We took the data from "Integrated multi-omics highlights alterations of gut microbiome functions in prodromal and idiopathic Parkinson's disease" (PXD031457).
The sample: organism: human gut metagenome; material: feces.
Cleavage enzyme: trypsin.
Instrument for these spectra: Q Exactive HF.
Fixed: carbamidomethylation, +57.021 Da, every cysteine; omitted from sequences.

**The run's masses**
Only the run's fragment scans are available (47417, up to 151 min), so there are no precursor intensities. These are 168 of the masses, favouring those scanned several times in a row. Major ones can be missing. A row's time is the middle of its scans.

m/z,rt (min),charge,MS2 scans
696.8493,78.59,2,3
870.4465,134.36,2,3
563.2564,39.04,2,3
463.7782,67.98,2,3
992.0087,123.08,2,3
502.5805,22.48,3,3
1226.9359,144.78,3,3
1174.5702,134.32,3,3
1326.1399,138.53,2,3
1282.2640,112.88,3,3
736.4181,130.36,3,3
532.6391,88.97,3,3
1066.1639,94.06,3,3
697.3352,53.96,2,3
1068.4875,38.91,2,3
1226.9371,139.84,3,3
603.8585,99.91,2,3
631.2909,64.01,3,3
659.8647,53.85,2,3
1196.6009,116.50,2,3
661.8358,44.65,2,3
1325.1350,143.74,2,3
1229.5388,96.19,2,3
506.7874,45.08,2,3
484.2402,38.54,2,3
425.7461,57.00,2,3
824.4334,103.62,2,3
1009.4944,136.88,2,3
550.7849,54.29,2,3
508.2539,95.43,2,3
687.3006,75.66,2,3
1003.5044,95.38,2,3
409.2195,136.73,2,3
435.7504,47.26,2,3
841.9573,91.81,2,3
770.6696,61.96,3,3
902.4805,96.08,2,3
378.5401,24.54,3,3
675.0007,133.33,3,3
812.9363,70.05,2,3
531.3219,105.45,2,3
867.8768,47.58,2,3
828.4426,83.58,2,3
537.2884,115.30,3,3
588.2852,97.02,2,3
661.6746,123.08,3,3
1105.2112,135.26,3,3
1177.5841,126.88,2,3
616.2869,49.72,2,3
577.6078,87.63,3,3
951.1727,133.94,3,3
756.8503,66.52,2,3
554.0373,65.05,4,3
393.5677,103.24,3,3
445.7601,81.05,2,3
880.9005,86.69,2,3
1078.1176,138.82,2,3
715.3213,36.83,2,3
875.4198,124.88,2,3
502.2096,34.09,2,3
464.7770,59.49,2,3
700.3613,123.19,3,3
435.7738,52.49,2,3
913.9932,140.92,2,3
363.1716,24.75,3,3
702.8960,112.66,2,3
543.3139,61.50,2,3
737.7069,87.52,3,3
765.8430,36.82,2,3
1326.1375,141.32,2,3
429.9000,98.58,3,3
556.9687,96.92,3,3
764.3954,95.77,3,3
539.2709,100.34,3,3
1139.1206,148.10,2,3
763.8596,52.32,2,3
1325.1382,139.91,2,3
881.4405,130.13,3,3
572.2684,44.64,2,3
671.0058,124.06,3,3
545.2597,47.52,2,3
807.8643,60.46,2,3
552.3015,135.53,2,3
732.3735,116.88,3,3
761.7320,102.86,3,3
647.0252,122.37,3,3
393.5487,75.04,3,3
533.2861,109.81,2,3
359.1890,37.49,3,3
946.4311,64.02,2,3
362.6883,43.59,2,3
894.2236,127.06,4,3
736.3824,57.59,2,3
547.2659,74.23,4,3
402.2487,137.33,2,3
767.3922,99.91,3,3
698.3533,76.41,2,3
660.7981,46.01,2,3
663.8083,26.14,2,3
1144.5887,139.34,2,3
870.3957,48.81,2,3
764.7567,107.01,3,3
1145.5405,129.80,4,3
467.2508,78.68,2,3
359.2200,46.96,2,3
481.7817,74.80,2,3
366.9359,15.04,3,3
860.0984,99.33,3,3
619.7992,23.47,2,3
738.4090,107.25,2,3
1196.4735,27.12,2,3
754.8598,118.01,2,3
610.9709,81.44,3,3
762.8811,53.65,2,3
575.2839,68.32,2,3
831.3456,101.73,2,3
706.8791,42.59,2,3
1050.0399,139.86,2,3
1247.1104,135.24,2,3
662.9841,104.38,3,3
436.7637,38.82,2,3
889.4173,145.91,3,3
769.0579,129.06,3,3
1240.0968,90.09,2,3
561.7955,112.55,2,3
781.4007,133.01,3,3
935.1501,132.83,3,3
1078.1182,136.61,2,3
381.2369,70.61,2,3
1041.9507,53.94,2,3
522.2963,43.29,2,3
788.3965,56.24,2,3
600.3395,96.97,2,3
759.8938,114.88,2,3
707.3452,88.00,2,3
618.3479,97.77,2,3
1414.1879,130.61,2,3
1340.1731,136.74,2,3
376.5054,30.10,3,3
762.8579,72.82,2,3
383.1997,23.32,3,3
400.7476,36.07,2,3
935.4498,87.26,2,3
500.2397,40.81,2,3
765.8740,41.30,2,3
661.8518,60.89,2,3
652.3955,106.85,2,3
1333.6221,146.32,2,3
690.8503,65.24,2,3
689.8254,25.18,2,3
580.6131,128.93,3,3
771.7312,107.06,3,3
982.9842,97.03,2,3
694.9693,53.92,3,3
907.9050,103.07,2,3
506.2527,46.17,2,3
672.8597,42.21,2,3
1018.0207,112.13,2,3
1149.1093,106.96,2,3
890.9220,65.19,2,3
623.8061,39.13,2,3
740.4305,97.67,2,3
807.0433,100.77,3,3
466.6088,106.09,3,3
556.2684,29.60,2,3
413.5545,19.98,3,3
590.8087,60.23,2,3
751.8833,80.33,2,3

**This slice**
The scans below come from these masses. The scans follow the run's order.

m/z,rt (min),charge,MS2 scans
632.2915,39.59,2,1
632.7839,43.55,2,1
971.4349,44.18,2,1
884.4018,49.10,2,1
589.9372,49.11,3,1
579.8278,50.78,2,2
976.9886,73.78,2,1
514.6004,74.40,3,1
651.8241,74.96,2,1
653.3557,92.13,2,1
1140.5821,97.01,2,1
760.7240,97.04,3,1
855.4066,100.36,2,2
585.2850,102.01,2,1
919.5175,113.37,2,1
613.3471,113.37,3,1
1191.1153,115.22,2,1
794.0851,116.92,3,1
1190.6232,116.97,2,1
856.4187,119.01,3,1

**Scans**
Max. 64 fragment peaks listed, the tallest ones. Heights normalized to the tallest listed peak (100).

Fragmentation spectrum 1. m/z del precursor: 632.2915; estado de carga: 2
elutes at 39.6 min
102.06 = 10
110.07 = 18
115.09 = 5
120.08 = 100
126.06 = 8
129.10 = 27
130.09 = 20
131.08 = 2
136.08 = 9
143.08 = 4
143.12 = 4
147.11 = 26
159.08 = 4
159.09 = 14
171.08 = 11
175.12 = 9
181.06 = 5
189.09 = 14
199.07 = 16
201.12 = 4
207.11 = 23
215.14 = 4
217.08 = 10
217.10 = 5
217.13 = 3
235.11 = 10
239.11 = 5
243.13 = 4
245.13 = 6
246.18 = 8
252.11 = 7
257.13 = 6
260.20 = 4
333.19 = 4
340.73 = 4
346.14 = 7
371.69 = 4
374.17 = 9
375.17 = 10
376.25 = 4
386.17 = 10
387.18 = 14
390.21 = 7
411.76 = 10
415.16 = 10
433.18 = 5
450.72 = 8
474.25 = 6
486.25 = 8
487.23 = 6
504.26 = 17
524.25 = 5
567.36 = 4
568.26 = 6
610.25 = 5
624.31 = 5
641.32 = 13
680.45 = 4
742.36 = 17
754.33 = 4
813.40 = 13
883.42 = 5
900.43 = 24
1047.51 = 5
Fragment annotation:
147.11 → y1 +K
333.19 → y2 +W
390.21 → y3 +G
504.26 → y4 +N
641.32 → y5 +H
742.36 → y6 +T
371.69 → y6(2+)
813.40 → y7 +A
900.43 → y8 +S
450.72 → y8(2+)
1047.51 → y9 +F
524.25 → y9(2+)
217.08 → b2 +ES
129.10 → y1-18
130.09 → y1-17
486.25 → y4-18
487.23 → y4-17
883.42 → y8-17
199.07 → b2-18
346.14 → b3-18
433.18 → b4-18
102.06 → a1
189.09 → a2
131.08 → int SA-28
159.08 → int SA
207.11 → int SF-28
235.11 → int SF
239.11 → int TH
252.11 → int HN
110.07 → Imm-H
120.08 → Imm-F
159.09 → Imm-W
Proposed peptide: ESFSATHNGWK - confident, 99%

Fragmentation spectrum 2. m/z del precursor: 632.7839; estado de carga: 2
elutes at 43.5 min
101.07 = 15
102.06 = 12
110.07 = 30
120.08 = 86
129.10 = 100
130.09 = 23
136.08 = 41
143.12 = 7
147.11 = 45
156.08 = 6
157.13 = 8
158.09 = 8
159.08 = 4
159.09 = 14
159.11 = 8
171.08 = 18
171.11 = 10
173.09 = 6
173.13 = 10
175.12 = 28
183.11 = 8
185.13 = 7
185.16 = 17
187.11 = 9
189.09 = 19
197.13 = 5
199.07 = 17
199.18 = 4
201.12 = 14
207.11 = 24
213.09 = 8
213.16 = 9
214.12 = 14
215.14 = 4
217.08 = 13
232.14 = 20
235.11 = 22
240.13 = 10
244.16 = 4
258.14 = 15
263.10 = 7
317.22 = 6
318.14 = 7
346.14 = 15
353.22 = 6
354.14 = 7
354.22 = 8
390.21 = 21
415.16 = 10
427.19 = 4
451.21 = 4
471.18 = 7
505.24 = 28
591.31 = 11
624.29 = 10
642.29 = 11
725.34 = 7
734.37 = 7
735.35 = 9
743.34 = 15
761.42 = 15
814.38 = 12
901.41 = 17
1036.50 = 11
Relative to scan 1, the neutral mass is about 0.98 Da heavier. Shared peaks include that scan's b2, y1 and y3. Shifted by that mass: that scan's y4 to 505.24, y5 to 642.29, y6 to 743.34, y7 to 814.38, y8 to 901.41.
Fragment annotation:
147.11 → y1 +K
390.21 → y3 +GW
505.24 → y4 +N[Deamidated]
642.29 → y5 +H
743.34 → y6 +T
814.38 → y7 +A
901.41 → y8 +S
451.21 → y8(2+)
217.08 → b2 +ES
129.10 → y1-18
130.09 → y1-17
725.34 → y6-18
199.07 → b2-18
346.14 → b3-18
102.06 → a1
189.09 → a2
354.14 → int THN[Deamidated]
110.07 → Imm-H
120.08 → Imm-F
159.09 → Imm-W
Proposed peptide: ESFSATHN[Deamidated]GWK - confident, 99%

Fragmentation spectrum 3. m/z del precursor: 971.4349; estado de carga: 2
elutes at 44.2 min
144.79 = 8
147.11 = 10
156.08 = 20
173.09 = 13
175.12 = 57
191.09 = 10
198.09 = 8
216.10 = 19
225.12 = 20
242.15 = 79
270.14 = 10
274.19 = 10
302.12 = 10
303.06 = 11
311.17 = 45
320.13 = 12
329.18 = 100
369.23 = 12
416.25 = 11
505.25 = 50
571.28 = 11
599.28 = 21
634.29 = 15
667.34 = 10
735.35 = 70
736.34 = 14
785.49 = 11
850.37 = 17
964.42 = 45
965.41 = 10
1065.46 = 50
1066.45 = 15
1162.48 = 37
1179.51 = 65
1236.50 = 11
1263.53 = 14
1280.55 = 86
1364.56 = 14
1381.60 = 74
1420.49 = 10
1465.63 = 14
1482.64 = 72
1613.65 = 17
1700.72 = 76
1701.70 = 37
Fragment annotation:
175.12 → y1 +R
274.19 → y2 +V
505.25 → y4 +AC
634.29 → y5 +E
735.35 → y6 +T
850.37 → y7 +D
964.42 → y8 +N
1065.46 → y9 +T
1179.51 → y10 +N
1280.55 → y11 +T
1381.60 → y12 +T
1482.64 → y13 +T
1700.72 → y15 +SM
242.15 → b2 +IQ
329.18 → b3 +S
1162.48 → y10-17
1263.53 → y11-17
1364.56 → y12-17
1465.63 → y13-17
225.12 → b2-17
311.17 → b3-18
198.09 → int QS-18
216.10 → int QS
302.12 → int SMT-18
320.13 → int SMT
Proposed peptide: IQSMTTTNTNDTEACVR - confident, 99%

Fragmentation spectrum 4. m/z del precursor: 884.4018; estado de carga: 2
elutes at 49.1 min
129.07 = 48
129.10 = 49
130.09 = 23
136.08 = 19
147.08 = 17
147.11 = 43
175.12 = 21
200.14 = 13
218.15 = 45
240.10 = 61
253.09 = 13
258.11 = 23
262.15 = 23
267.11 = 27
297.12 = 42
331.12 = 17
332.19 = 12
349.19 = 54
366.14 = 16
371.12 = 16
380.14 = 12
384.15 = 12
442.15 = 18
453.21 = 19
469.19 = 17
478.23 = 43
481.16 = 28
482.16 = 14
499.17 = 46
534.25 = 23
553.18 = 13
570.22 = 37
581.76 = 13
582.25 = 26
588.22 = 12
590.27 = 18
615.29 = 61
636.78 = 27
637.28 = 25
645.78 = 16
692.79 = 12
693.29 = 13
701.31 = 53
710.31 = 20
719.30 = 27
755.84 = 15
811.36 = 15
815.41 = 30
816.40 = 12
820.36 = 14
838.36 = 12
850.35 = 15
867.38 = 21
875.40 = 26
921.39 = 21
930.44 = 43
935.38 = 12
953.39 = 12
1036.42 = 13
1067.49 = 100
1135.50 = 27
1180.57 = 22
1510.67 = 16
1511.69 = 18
Fragment annotation:
147.11 → y1 +K
218.15 → y2 +A
349.19 → y3 +M
478.23 → y4 +E
615.29 → y5 +H
815.41 → y7 +TV
930.44 → y8 +D
1067.49 → y9 +H
534.25 → y9(2+)
1180.57 → y10 +I
1510.67 → y14
755.84 → y14(2+)
258.11 → b2 +EQ
588.22 → b6
701.31 → b7 +I
838.36 → b8 +H
953.39 → b9 +D
645.78 → b12(2+) +TVH
710.31 → b13(2+) +E
811.36 → b15(2+) +MA
129.10 → y1-18
130.09 → y1-17
200.14 → y2-18
240.10 → b2-18
297.12 → b3-18
384.15 → b4-18
499.17 → b5-18
570.22 → b6-18
820.36 → b8-18
935.38 → b9-18
1036.42 → b10-18
1135.50 → b11-18
636.78 → b12-18(2+)
637.28 → b12-17(2+)
875.40 → prec-18(2+)
253.09 → int HD
267.11 → int HE
331.12 → int GSDA
453.21 → int HDTV
469.19 → int HEMA
1511.69 → y14 M+1
Proposed peptide: EQGSDAIHDTVHEMAK - confident, 99%

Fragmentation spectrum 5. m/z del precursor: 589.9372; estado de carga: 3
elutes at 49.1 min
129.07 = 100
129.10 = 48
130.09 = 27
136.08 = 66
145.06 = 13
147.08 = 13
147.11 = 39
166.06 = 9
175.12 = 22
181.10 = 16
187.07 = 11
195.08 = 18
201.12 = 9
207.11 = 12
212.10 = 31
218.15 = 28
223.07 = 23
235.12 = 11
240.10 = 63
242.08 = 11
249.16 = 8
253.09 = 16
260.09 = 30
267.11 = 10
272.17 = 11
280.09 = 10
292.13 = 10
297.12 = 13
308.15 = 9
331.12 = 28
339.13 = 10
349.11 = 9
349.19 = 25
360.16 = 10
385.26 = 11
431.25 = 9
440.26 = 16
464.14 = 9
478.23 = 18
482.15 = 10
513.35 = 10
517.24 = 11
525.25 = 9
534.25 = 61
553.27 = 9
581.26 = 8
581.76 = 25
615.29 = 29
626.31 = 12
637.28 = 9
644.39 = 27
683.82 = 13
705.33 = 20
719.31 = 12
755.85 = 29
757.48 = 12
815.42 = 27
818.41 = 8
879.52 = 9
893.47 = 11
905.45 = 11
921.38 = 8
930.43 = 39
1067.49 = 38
The same neutral mass as scan 4, in a different charge state and at about the same time. The peaks in common include that scan's y2, y3, y4, y5, y8, y9, y9(2+) and y14(2+).
Fragment annotation:
147.11 → y1 +K
218.15 → y2 +A
349.19 → y3 +M
478.23 → y4 +E
615.29 → y5 +H
308.15 → y5(2+)
930.43 → y8 +DTV
1067.49 → y9 +H
534.25 → y9(2+)
626.31 → y11(2+) +AI
683.82 → y12(2+) +D
755.85 → y14(2+) +GS
129.10 → y1-18
130.09 → y1-17
201.12 → y2-17
525.25 → y9-18(2+)
240.10 → b2-18
297.12 → b3-18
637.28 → b12-17(2+)
242.08 → int GSD-18
260.09 → int GSD
331.12 → int GSDA
Proposed peptide: EQGSDAIHDTVHEMAK - confident, 99%

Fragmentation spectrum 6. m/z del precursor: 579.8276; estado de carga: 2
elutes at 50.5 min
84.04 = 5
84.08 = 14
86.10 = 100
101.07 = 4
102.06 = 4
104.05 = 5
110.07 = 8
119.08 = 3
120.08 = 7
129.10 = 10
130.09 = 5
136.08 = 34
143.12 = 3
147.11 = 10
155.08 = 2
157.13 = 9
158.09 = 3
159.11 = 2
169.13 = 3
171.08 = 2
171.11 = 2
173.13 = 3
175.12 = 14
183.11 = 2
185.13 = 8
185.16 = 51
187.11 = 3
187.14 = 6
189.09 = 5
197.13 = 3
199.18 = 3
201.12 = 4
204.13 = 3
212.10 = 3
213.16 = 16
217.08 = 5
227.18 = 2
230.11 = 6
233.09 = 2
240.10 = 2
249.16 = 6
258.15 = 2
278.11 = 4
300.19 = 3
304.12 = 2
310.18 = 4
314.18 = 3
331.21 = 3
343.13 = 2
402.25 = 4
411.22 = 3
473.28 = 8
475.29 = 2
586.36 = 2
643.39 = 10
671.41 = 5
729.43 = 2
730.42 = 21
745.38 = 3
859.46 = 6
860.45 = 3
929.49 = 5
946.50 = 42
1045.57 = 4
Fragment annotation:
175.12 → y1 +R
331.21 → y3 +GV
402.25 → y4 +A
473.28 → y5 +A
586.36 → y6 +I
643.39 → y7 +G
730.42 → y8 +S
859.46 → y9 +E
946.50 → y10 +S
1045.57 → y11 +V
213.16 → b2 +IV
300.19 → b3 +S
158.09 → y1-17
314.18 → y3-17
411.22 → b4-18
185.16 → a2
143.12 → int GI-28
157.13 → int IA-28
159.11 → int VS-28
171.11 → int GI
185.13 → int IA
187.11 → int VS
189.09 → int SE-28
217.08 → int SE
258.15 → int SGI
304.12 → int SES
84.04 → Imm-E-18
86.10 → Imm-L/I
102.06 → Imm-E
Proposed peptide: IVSESGIAAGVR - confident, 99%

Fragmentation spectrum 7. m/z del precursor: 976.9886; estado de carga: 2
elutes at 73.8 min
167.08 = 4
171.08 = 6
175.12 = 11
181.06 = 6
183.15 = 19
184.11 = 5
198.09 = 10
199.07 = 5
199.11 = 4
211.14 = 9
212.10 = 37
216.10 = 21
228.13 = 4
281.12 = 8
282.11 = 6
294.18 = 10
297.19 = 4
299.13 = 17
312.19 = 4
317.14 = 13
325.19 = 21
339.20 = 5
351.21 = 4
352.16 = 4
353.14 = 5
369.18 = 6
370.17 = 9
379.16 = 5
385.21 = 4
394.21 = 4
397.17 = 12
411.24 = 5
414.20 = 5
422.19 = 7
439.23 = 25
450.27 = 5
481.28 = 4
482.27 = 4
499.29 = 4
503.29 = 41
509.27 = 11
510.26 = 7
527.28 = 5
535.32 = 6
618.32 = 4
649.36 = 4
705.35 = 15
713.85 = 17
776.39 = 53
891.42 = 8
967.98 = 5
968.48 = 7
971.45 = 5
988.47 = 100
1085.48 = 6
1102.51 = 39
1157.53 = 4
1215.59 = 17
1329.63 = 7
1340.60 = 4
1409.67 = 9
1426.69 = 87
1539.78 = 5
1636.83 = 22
Fragment annotation:
175.12 → y1 +R
503.29 → y4 +TNI
618.32 → y5 +N[Deamidated]
705.35 → y6 +S
776.39 → y7 +A
891.42 → y8 +D
988.47 → y9 +P
1102.51 → y10 +N
1215.59 → y11 +L
1329.63 → y12 +N
1426.69 → y13 +P
713.85 → y13(2+)
1539.78 → y14 +L
1636.83 → y15 +P
216.10 → b2 +QS
317.14 → b3 +T
414.20 → b4 +P
527.28 → b5 +L
971.45 → y9-17
1085.48 → y10-17
1409.67 → y13-17
198.09 → b2-18
199.07 → b2-17
299.13 → b3-18
397.17 → b4-17
509.27 → b5-18
499.29 → a5
967.98 → prec-18(2+)
183.15 → int PL-28
184.11 → int PN-28
199.11 → int TP
211.14 → int PL
212.10 → int PN
228.13 → int NL
294.18 → int TPL-18
312.19 → int TPL
325.19 → int LPN
439.23 → int PNLN
535.32 → int PLPNL
649.36 → int PLPNLN
968.48 → prec-18(2+) M+1
Proposed peptide: QSTPLPNLNPDASN[Deamidated]TNIR - confident, 99%

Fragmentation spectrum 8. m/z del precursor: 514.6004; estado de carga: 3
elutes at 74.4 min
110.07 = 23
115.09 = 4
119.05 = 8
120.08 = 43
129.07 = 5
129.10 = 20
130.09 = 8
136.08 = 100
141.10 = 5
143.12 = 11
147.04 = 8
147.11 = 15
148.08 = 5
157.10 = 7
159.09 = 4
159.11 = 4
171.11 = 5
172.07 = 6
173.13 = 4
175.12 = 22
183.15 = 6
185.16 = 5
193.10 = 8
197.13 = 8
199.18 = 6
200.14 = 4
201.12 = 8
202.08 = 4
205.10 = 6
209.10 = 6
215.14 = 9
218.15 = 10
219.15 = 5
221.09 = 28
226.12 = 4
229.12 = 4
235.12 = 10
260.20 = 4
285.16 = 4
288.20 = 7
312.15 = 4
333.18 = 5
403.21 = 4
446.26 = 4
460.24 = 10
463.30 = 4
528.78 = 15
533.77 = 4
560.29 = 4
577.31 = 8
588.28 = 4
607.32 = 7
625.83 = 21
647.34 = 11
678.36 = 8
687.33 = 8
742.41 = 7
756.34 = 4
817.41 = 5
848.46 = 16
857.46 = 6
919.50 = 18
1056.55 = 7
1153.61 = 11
Fragment annotation:
175.12 → y1 +R
607.32 → y5
678.36 → y6 +A
848.46 → y8 +GL
919.50 → y9 +A
1056.55 → y10 +H
528.78 → y10(2+)
1153.61 → y11 +P
577.31 → y11(2+)
625.83 → y12(2+) +P
460.24 → y14(3+) +GA
221.09 → b2 +YG
312.15 → b6(2+)
193.10 → a2
129.07 → int GA
143.12 → int GL-28
171.11 → int GL
201.12 → int LD-28
209.10 → int HA
226.12 → int GAP
229.12 → int LD
235.12 → int PH
403.21 → int APPH
110.07 → Imm-H
120.08 → Imm-F
136.08 → Imm-Y
Proposed peptide: YGAPPHAGLAFGLDR - confident, 99%

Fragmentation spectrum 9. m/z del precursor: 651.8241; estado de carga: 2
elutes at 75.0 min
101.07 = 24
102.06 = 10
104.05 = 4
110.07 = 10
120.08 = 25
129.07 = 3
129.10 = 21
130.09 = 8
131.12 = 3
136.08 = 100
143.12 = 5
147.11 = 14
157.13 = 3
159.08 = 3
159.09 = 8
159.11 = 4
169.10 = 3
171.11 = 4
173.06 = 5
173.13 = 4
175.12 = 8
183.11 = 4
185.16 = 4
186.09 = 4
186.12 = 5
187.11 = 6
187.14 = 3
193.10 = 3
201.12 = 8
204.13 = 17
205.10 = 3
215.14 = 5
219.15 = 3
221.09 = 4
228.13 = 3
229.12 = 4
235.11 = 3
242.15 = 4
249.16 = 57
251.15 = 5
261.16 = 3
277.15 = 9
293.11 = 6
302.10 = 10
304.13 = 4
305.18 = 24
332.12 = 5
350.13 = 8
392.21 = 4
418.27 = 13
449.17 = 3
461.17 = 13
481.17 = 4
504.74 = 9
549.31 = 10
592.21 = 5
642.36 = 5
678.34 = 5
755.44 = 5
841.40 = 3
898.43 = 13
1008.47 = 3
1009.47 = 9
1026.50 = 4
Fragment annotation:
147.11 → y1 +K
204.13 → y2 +G
305.18 → y3 +T
418.27 → y4 +L
549.31 → y5 +M
678.34 → y6 +E
841.40 → y7 +Y
898.43 → y8 +G
1026.50 → y9 +Q
277.15 → b2 +YL
129.10 → y1-18
130.09 → y1-17
186.12 → y2-18
187.11 → y2-17
1008.47 → y9-18
1009.47 → y9-17
504.74 → y9-18(2+)
249.16 → a2
159.08 → int TG
186.09 → int QG
187.14 → int LT-28
193.10 → int GY-28
215.14 → int LT
221.09 → int GY
242.15 → int LQ
293.11 → int YE
332.12 → int GYE-18
350.13 → int GYE
481.17 → int GYEM
101.07 → Imm-Q
102.06 → Imm-E
104.05 → Imm-M
136.08 → Imm-Y
Proposed peptide: YLQGYEMLTGK - confident, 99%

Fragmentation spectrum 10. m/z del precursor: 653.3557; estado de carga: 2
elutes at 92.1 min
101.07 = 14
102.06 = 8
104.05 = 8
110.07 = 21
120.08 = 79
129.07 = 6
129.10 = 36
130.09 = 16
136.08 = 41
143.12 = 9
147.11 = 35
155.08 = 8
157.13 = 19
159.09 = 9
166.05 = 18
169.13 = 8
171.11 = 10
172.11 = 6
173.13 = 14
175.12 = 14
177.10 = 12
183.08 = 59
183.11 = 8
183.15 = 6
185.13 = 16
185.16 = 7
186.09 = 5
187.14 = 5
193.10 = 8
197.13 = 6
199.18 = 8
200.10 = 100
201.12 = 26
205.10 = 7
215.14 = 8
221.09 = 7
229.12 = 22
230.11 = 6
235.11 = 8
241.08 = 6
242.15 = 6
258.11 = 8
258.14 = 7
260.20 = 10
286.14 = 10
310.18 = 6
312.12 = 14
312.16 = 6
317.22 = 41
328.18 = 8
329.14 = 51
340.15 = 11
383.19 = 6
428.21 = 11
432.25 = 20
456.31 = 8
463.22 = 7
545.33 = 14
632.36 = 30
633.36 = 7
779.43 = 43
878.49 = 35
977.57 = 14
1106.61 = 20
Fragment annotation:
147.11 → y1 +K
260.20 → y2 +L
317.22 → y3 +G
432.25 → y4 +D
545.33 → y5 +L
632.36 → y6 +S
779.43 → y7 +F
878.49 → y8 +V
977.57 → y9 +V
1106.61 → y10 +E
200.10 → b2 +AQ
329.14 → b3 +E
428.21 → b4 +V
129.10 → y1-18
130.09 → y1-17
183.08 → b2-17
312.12 → b3-17
172.11 → a2
143.12 → int GL-28
171.11 → int GL
173.13 → int SL-28
183.11 → int SL-18
201.12 → int SL
229.12 → int EV
235.11 → int FS
286.14 → int LDG
310.18 → int EVV-18
328.18 → int EVV
463.22 → int FSLD
101.07 → Imm-Q
102.06 → Imm-E
120.08 → Imm-F
Proposed peptide: AQEVVFSLDGLK - confident, 99%

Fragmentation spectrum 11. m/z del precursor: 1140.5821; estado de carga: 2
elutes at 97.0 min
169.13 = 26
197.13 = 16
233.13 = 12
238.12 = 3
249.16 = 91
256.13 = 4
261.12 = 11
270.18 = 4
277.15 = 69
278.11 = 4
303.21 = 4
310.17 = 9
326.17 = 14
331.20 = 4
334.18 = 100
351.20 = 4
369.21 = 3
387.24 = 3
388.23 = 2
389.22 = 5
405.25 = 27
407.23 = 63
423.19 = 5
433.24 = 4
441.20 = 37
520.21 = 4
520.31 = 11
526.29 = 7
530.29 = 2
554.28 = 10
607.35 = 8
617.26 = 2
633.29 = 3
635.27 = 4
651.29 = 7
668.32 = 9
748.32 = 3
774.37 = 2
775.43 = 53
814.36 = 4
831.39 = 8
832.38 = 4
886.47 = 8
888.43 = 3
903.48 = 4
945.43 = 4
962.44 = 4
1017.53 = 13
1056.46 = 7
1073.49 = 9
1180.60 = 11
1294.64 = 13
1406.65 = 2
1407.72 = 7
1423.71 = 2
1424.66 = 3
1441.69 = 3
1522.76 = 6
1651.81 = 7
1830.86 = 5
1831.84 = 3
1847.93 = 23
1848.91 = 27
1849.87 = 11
Fragment annotation:
310.17 → y2 +YK
407.23 → y3 +P
520.31 → y4 +L
607.35 → y5 +S
775.43 → y7 +PA
903.48 → y8 +Q
1017.53 → y9 +N
1180.60 → y10 +Y
1294.64 → y11 +N
1407.72 → y12 +I
1522.76 → y13 +D
1651.81 → y14 +E
1847.93 → y16 +PV
277.15 → b2 +YI
334.18 → b3 +G
433.24 → b4 +V
530.29 → b5 +P
389.22 → y3-18
886.47 → y8-17
249.16 → a2
405.25 → a4
169.13 → int VP-28
197.13 → int VP
233.13 → int PY-28
238.12 → int PAS-18
256.13 → int PAS
261.12 → int PY
270.18 → int IGV
278.11 → int NY
326.17 → int PVE
369.21 → int PASL
441.20 → int PVED
520.21 → int NYNQ
554.28 → int PVEDI
668.32 → int PVEDIN
Proposed peptide: YIGVPVEDINYNQPASLPYK - confident, 99%

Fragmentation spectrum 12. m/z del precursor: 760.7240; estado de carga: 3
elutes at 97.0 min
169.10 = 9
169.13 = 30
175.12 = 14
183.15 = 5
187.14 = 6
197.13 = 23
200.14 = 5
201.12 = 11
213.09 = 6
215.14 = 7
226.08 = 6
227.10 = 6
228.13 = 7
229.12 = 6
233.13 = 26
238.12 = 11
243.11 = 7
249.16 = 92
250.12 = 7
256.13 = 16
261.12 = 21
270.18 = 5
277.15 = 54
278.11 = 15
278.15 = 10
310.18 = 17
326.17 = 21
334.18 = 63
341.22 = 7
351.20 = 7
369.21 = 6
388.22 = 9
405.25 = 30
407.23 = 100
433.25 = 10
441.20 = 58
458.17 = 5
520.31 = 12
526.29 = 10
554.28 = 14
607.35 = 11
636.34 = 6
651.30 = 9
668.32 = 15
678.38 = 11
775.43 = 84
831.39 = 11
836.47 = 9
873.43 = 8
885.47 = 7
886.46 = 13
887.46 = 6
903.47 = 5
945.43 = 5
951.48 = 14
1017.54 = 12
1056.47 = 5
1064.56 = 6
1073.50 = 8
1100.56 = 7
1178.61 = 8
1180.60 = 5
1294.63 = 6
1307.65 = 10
Same neutral mass as scan 11, at another charge and at about the same time. Recurring here: scan 11's b4, y2, y3, y4, y5, y7, y9 and y10.
Fragment annotation:
310.18 → y2 +YK
407.23 → y3 +P
520.31 → y4 +L
607.35 → y5 +S
678.38 → y6 +A
775.43 → y7 +P
388.22 → y7(2+)
1017.54 → y9 +NQ
1180.60 → y10 +Y
277.15 → b2 +YI
334.18 → b3 +G
433.25 → b4 +V
873.43 → b8
1100.56 → b10 +IN
885.47 → y8-18
886.46 → y8-17
249.16 → a2
405.25 → a4
169.10 → int PA
169.13 → int VP-28
197.13 → int VP
200.14 → int IN-28
201.12 → int SL
228.13 → int IN
229.12 → int VE
233.13 → int PY-28
238.12 → int PAS-18
243.11 → int NQ
250.12 → int NY-28
256.13 → int PAS
261.12 → int PY
270.18 → int IGV
278.11 → int NY
326.17 → int PVE
369.21 → int PASL
441.20 → int PVED
554.28 → int PVEDI
668.32 → int PVEDIN
Proposed peptide: YIGVPVEDINYNQPASLPYK - confident, 99%

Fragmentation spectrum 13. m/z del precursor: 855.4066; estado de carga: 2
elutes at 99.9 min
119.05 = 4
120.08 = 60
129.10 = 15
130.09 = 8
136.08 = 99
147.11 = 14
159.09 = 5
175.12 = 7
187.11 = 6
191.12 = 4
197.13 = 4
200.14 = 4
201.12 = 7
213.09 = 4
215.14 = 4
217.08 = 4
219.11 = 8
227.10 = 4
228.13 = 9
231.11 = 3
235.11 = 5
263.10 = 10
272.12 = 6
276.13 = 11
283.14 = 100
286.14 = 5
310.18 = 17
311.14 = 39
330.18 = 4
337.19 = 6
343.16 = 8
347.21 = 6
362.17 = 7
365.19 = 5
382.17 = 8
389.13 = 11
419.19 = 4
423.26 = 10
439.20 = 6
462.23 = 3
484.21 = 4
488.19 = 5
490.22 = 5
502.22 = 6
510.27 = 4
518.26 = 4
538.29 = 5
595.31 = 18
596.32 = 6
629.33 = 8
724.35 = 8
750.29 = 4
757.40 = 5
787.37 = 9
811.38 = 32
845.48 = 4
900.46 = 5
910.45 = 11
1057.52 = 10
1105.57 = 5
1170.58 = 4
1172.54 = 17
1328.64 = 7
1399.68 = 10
Fragment annotation:
147.11 → y1 +K
310.18 → y2 +Y
423.26 → y3 +L
538.29 → y4 +D
595.31 → y5 +G
724.35 → y6 +E
811.38 → y7 +S
910.45 → y8 +V
1057.52 → y9 +F
1328.64 → y12 +GVD
1399.68 → y13 +A
311.14 → b2 +YF
382.17 → b3 +A
439.20 → b4 +G
129.10 → y1-18
130.09 → y1-17
283.14 → a2
187.11 → int VS
191.12 → int FA-28
217.08 → int SE
219.11 → int FA
228.13 → int AGV
235.11 → int DF-28
263.10 → int DF
272.12 → int GVD
276.13 → int FAG
286.14 → int GDL
343.16 → int AGVD
362.17 → int VDF
389.13 → int SEGD
419.19 → int GVDF
120.08 → Imm-F
136.08 → Imm-Y
Proposed peptide: YFAGVDFVSEGDLYK - confident, 99%

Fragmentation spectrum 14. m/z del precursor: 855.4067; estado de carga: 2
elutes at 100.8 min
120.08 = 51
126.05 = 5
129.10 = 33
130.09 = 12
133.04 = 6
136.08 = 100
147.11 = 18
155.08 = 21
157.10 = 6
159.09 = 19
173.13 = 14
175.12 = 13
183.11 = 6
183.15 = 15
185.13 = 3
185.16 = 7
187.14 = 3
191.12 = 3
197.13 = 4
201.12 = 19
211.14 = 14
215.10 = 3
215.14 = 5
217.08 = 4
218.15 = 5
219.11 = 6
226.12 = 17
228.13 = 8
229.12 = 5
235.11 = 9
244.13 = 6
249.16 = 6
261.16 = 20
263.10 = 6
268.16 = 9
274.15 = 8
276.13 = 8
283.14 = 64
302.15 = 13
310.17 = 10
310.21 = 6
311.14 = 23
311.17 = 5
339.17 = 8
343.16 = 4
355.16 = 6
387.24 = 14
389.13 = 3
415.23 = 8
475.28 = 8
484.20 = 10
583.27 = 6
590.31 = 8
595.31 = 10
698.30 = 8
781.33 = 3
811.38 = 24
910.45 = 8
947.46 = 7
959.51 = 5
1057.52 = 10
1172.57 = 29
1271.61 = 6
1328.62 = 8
The same precursor as scan 13. Recurring here: scan 13's b2, y1, y2, y5, y7, y8, y9 and y12.
Fragment annotation:
147.11 → y1 +K
310.17 → y2 +Y
595.31 → y5 +GDL
811.38 → y7 +SE
910.45 → y8 +V
1057.52 → y9 +F
1271.61 → y11 +VD
1328.62 → y12 +G
311.14 → b2 +YF
129.10 → y1-18
130.09 → y1-17
283.14 → a2
157.10 → int GV
191.12 → int FA-28
201.12 → int DL-28
215.10 → int VD
217.08 → int SE
219.11 → int FA
228.13 → int AGV
229.12 → int DL
235.11 → int DF-28
263.10 → int DF
276.13 → int FAG
389.13 → int SEGD
120.08 → Imm-F
136.08 → Imm-Y
Proposed peptide: YFAGVDFVSEGDLYK - confident, 99%

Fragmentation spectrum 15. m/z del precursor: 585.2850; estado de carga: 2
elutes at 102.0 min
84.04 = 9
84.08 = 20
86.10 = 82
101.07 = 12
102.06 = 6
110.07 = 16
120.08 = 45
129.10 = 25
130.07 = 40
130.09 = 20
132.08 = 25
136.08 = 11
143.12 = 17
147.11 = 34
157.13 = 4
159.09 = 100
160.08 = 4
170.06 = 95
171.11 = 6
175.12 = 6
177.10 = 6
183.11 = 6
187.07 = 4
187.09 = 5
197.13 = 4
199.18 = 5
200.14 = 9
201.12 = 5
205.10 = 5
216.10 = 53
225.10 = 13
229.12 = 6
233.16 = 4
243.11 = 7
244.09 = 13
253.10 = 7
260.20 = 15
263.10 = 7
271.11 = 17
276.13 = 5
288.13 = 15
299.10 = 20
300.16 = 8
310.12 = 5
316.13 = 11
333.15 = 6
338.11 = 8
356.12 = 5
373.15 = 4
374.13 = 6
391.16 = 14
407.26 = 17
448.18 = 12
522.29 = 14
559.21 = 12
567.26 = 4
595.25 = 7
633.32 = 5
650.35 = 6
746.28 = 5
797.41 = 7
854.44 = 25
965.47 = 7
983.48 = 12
Fragment annotation:
147.11 → y1 +K
260.20 → y2 +L
407.26 → y3 +F
522.29 → y4 +D
650.35 → y5 +Q
797.41 → y6 +F
854.44 → y7 +G
983.48 → y8 +E
316.13 → b2 +WE
373.15 → b3 +G
129.10 → y1-18
130.09 → y1-17
633.32 → y5-17
965.47 → y8-18
746.28 → b6-17
288.13 → a2
177.10 → int GF-28
187.07 → int EG
205.10 → int GF
244.09 → int QD
263.10 → int DF
276.13 → int FQ
333.15 → int GFQ
391.16 → int FQD
448.18 → int GFQD
84.04 → Imm-E-18
84.08 → Imm-K-17
86.10 → Imm-L/I
101.07 → Imm-Q
102.06 → Imm-E
120.08 → Imm-F
159.09 → Imm-W
Proposed peptide: WEGFQDFLK - confident, 99%

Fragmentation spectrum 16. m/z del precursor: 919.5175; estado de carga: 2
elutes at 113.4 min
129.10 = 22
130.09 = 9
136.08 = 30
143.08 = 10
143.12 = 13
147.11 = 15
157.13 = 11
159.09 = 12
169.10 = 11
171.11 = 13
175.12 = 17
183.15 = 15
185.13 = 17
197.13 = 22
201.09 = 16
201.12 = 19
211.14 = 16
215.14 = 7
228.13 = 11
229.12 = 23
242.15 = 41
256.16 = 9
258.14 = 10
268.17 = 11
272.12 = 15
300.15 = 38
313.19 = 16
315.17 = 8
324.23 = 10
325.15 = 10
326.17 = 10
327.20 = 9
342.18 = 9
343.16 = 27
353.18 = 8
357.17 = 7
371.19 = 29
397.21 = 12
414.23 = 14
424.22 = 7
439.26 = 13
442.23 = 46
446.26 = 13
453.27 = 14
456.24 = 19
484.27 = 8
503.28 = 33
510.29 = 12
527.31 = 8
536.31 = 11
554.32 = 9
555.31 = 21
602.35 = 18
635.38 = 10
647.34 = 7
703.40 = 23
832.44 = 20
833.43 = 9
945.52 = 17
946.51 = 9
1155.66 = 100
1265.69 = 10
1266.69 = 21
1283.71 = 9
Fragment annotation:
147.11 → y1 +K
446.26 → y4 +GIE
503.28 → y5 +G
602.35 → y6 +V
703.40 → y7 +T
832.44 → y8 +E
945.52 → y9 +I
1155.66 → y11 +PI
1283.71 → y12 +Q
143.08 → b2 +AA
242.15 → b3 +V
371.19 → b4 +E
442.23 → b5 +A
555.31 → b6 +L
129.10 → y1-18
130.09 → y1-17
258.14 → y2-18
1266.69 → y12-17
353.18 → b4-18
424.22 → b5-18
414.23 → a5
143.12 → int AV-28
157.13 → int AL-28
171.11 → int AV
183.15 → int PI-28
185.13 → int AL
201.09 → int EA
201.12 → int TV
211.14 → int PI
228.13 → int GGI
229.12 → int VE
300.15 → int AVE
313.19 → int ALQ
315.17 → int TVGG
324.23 → int PII
327.20 → int VGGI
357.17 → int GGIE
453.27 → int PIIE
554.32 → int PIIET
Proposed peptide: AAVEALQPIIETVGGIEK - confident, 99%

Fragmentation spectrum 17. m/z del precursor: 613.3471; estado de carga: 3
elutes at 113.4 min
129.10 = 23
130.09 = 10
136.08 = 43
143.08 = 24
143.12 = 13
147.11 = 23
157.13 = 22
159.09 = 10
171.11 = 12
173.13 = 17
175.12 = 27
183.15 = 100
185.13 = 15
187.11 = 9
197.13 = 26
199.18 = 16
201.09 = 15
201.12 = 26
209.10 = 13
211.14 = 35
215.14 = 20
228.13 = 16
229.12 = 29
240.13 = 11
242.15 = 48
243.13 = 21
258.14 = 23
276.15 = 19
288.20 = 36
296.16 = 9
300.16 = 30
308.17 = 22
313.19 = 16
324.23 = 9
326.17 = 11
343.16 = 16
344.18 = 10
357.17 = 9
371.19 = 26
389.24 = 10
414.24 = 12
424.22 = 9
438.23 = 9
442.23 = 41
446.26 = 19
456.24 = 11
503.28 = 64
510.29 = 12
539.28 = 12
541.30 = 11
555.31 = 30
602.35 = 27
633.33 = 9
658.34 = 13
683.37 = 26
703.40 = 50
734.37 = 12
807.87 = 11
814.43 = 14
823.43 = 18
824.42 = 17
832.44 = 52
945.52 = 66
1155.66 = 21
Same neutral mass as scan 16, in a different charge state and at about the same time. Recurring here: that scan's y1, y4, y5, y6, y7, y8, y9 and y11.
Fragment annotation:
147.11 → y1 +K
276.15 → y2 +E
389.24 → y3 +I
446.26 → y4 +G
503.28 → y5 +G
602.35 → y6 +V
703.40 → y7 +T
832.44 → y8 +E
945.52 → y9 +I
1155.66 → y11 +PI
143.08 → b2 +AA
242.15 → b3 +V
371.19 → b4 +E
442.23 → b5 +A
555.31 → b6 +L
683.37 → b7 +Q
129.10 → y1-18
130.09 → y1-17
258.14 → y2-18
814.43 → y8-18
424.22 → b5-18
414.24 → a5
143.12 → int AV-28
157.13 → int AL-28
171.11 → int AV
173.13 → int TV-28
183.15 → int PI-28
185.13 → int AL
201.09 → int EA
201.12 → int TV
211.14 → int PI
228.13 → int GGI
229.12 → int VE
300.16 → int AVE
313.19 → int ALQ
324.23 → int PII
326.17 → int IET-18
344.18 → int IET
357.17 → int GGIE
Proposed peptide: AAVEALQPIIETVGGIEK - confident, 99%

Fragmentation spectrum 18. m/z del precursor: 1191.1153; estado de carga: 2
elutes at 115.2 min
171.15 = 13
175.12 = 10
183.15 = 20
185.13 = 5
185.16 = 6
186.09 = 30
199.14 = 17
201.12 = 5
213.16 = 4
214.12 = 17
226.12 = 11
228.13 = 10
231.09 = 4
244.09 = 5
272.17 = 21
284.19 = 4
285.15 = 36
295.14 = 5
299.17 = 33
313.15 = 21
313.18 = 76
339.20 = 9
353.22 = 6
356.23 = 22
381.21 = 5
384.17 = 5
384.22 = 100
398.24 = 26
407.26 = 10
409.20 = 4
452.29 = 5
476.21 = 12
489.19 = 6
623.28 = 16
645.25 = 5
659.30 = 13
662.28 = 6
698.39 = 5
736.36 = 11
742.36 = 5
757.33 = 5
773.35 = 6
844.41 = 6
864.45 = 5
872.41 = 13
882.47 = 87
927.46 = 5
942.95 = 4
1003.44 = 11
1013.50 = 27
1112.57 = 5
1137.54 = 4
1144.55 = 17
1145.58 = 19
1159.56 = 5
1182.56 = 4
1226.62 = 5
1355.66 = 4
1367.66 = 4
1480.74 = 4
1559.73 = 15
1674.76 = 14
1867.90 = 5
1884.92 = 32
Fragment annotation:
407.26 → y3 +FIK
698.39 → y5 +YQ
882.47 → y7 +PS
1013.50 → y8 +M
1112.57 → y9 +V
1226.62 → y10 +N
1355.66 → y11 +E
1559.73 → y13 +GF
1674.76 → y14 +N[Deamidated]
1884.92 → y16 +PL
942.95 → y16(2+)
199.14 → b2 +VV
313.18 → b3 +N
384.22 → b4 +A
864.45 → y7-18
1867.90 → y16-17
171.15 → a2
356.23 → a4
185.13 → int AI
186.09 → int NA
214.12 → int VN
244.09 → int EN
285.15 → int VNA
299.17 → int NAI
398.24 → int VNAI
476.21 → int PSYQ
623.28 → int PSYQF
659.30 → int PLN[Deamidated]GFE
736.36 → int PSYQFI
Proposed peptide: VVNAIPLN[Deamidated]GFENVMPSYQFIK - fairly confident, 90%

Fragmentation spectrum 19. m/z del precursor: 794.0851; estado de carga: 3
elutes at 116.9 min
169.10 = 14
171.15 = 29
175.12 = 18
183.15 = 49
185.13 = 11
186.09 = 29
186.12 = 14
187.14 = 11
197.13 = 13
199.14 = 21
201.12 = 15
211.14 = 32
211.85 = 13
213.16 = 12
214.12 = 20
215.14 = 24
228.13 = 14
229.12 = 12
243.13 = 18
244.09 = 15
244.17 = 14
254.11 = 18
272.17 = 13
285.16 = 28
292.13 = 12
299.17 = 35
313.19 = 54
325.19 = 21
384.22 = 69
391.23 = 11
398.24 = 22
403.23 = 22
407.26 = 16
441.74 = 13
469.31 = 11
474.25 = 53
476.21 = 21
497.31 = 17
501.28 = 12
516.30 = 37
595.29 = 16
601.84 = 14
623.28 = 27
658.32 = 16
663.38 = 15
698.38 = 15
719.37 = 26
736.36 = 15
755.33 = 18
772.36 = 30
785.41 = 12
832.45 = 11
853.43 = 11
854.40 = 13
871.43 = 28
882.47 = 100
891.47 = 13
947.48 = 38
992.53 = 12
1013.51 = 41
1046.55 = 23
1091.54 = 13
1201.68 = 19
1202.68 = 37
Against scan 18, the neutral mass is about 0.98 Da lighter. Recurring here: scan 18's b2, b3, b4, y3, y5, y7 and y8.
Fragment annotation:
407.26 → y3 +FIK
698.38 → y5 +YQ
785.41 → y6 +S
882.47 → y7 +P
441.74 → y7(2+)
1013.51 → y8 +M
1091.54 → y19(2+)
199.14 → b2 +VV
313.19 → b3 +N
384.22 → b4 +A
497.31 → b5 +I
171.15 → a2
469.31 → a5
285.16 → int VNA
299.17 → int NAI
325.19 → int PLN
398.24 → int VNAI
476.21 → int PSYQ
623.28 → int PSYQF
658.32 → int PLNGFE
736.36 → int PSYQFI
Proposed peptide: VVNAIPLNGFENVMPSYQFIK - fairly confident, 90%

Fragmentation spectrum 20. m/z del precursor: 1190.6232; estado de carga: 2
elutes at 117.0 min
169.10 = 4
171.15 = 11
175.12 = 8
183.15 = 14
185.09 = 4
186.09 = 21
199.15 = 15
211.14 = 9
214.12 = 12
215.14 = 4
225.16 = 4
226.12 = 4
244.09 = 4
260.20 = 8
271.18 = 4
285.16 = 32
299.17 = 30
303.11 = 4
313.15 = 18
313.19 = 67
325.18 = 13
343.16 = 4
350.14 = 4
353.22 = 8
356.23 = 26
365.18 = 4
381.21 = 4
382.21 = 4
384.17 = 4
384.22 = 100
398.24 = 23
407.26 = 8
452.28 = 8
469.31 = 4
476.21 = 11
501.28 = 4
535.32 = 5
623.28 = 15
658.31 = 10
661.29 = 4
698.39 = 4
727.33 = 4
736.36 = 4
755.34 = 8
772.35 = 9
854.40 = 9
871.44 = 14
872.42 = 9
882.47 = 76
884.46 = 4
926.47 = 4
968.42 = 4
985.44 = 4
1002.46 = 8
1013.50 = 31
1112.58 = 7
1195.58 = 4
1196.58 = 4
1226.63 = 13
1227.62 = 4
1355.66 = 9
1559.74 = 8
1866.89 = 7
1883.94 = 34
Same neutral mass as scan 19, at another charge and at about the same time. Shared peaks include that scan's b2, b3, b4, y3, y5, y7 and y8.
Fragment annotation:
260.20 → y2 +IK
407.26 → y3 +F
535.32 → y4 +Q
698.39 → y5 +Y
882.47 → y7 +PS
1013.50 → y8 +M
1112.58 → y9 +V
1226.63 → y10 +N
1355.66 → y11 +E
1559.74 → y13 +GF
1883.94 → y16 +PLN
199.15 → b2 +VV
313.19 → b3 +N
384.22 → b4 +A
1866.89 → y16-17
171.15 → a2
356.23 → a4
183.15 → int IP-28
185.09 → int PS
186.09 → int NA
211.14 → int IP
214.12 → int VN
244.09 → int EN
285.16 → int VNA
299.17 → int NAI
325.18 → int PLN
343.16 → int ENV
382.21 → int PLNG
398.24 → int VNAI
476.21 → int PSYQ
623.28 → int PSYQF
658.31 → int PLNGFE
Proposed peptide: VVNAIPLNGFENVMPSYQFIK - confident, 99%

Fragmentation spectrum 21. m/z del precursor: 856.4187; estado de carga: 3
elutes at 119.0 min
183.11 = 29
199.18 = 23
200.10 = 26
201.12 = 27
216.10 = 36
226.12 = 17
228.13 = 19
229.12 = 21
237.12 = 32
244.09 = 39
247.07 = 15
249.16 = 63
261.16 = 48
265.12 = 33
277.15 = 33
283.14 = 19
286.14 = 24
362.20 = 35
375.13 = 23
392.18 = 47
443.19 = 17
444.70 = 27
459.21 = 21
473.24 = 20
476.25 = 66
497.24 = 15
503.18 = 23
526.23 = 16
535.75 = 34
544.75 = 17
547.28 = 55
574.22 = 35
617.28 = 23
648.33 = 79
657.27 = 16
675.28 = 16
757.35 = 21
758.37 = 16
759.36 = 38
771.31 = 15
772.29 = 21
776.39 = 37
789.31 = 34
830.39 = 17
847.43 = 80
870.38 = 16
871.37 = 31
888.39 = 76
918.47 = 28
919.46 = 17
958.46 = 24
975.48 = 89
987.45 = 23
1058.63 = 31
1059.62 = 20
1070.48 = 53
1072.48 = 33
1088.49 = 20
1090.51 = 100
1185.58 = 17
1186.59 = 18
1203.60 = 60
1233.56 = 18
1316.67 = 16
Fragment annotation:
261.16 → y2 +NK
362.20 → y3 +T
476.25 → y4 +N
547.28 → y5 +A
648.33 → y6 +T
776.39 → y7 +Q
847.43 → y8 +A
918.47 → y9 +A
975.48 → y10 +G
1090.51 → y11 +D
1203.60 → y12 +L
1316.67 → y13 +I
247.07 → b2 +MD
375.13 → b3 +Q
503.18 → b4 +Q
574.22 → b5 +A
675.28 → b6 +T
789.31 → b7 +N
888.39 → b8 +V
987.45 → b9 +V
1088.49 → b10 +T
459.21 → y4-17
758.37 → y7-18
759.36 → y7-17
830.39 → y8-17
958.46 → y10-17
1185.58 → y12-18
1186.59 → y12-17
657.27 → b6-18
771.31 → b7-18
772.29 → b7-17
870.38 → b8-18
871.37 → b8-17
1070.48 → b10-18
1233.56 → b11-18
183.11 → int VT-18
200.10 → int QA
201.12 → int VT
216.10 → int TN
229.12 → int LD
237.12 → int TY-28
244.09 → int DQ
249.16 → int YI-28
265.12 → int TY
277.15 → int YI
286.14 → int LDG
443.19 → int DQQA
Proposed peptide: MDQQATNVVTYILDGAAQTANTNK - confident, 99%

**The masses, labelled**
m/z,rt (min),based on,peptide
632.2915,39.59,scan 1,ESFSATHNGWK
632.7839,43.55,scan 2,ESFSATHN[Deamidated]GWK
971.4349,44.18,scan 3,IQSMTTTNTNDTEACVR
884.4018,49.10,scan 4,EQGSDAIHDTVHEMAK
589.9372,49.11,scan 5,EQGSDAIHDTVHEMAK
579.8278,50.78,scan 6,IVSESGIAAGVR
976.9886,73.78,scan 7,QSTPLPNLNPDASN[Deamidated]TNIR
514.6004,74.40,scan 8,YGAPPHAGLAFGLDR
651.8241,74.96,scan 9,YLQGYEMLTGK
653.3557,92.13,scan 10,AQEVVFSLDGLK
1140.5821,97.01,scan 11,YIGVPVEDINYNQPASLPYK
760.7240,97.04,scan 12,YIGVPVEDINYNQPASLPYK
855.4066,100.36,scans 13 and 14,YFAGVDFVSEGDLYK
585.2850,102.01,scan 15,WEGFQDFLK
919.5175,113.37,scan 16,AAVEALQPIIETVGGIEK
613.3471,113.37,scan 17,AAVEALQPIIETVGGIEK
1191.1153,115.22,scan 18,VVNAIPLN[Deamidated]GFENVMPSYQFIK
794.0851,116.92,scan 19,VVNAIPLNGFENVMPSYQFIK
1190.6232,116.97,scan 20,VVNAIPLNGFENVMPSYQFIK
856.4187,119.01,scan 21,MDQQATNVVTYILDGAAQTANTNK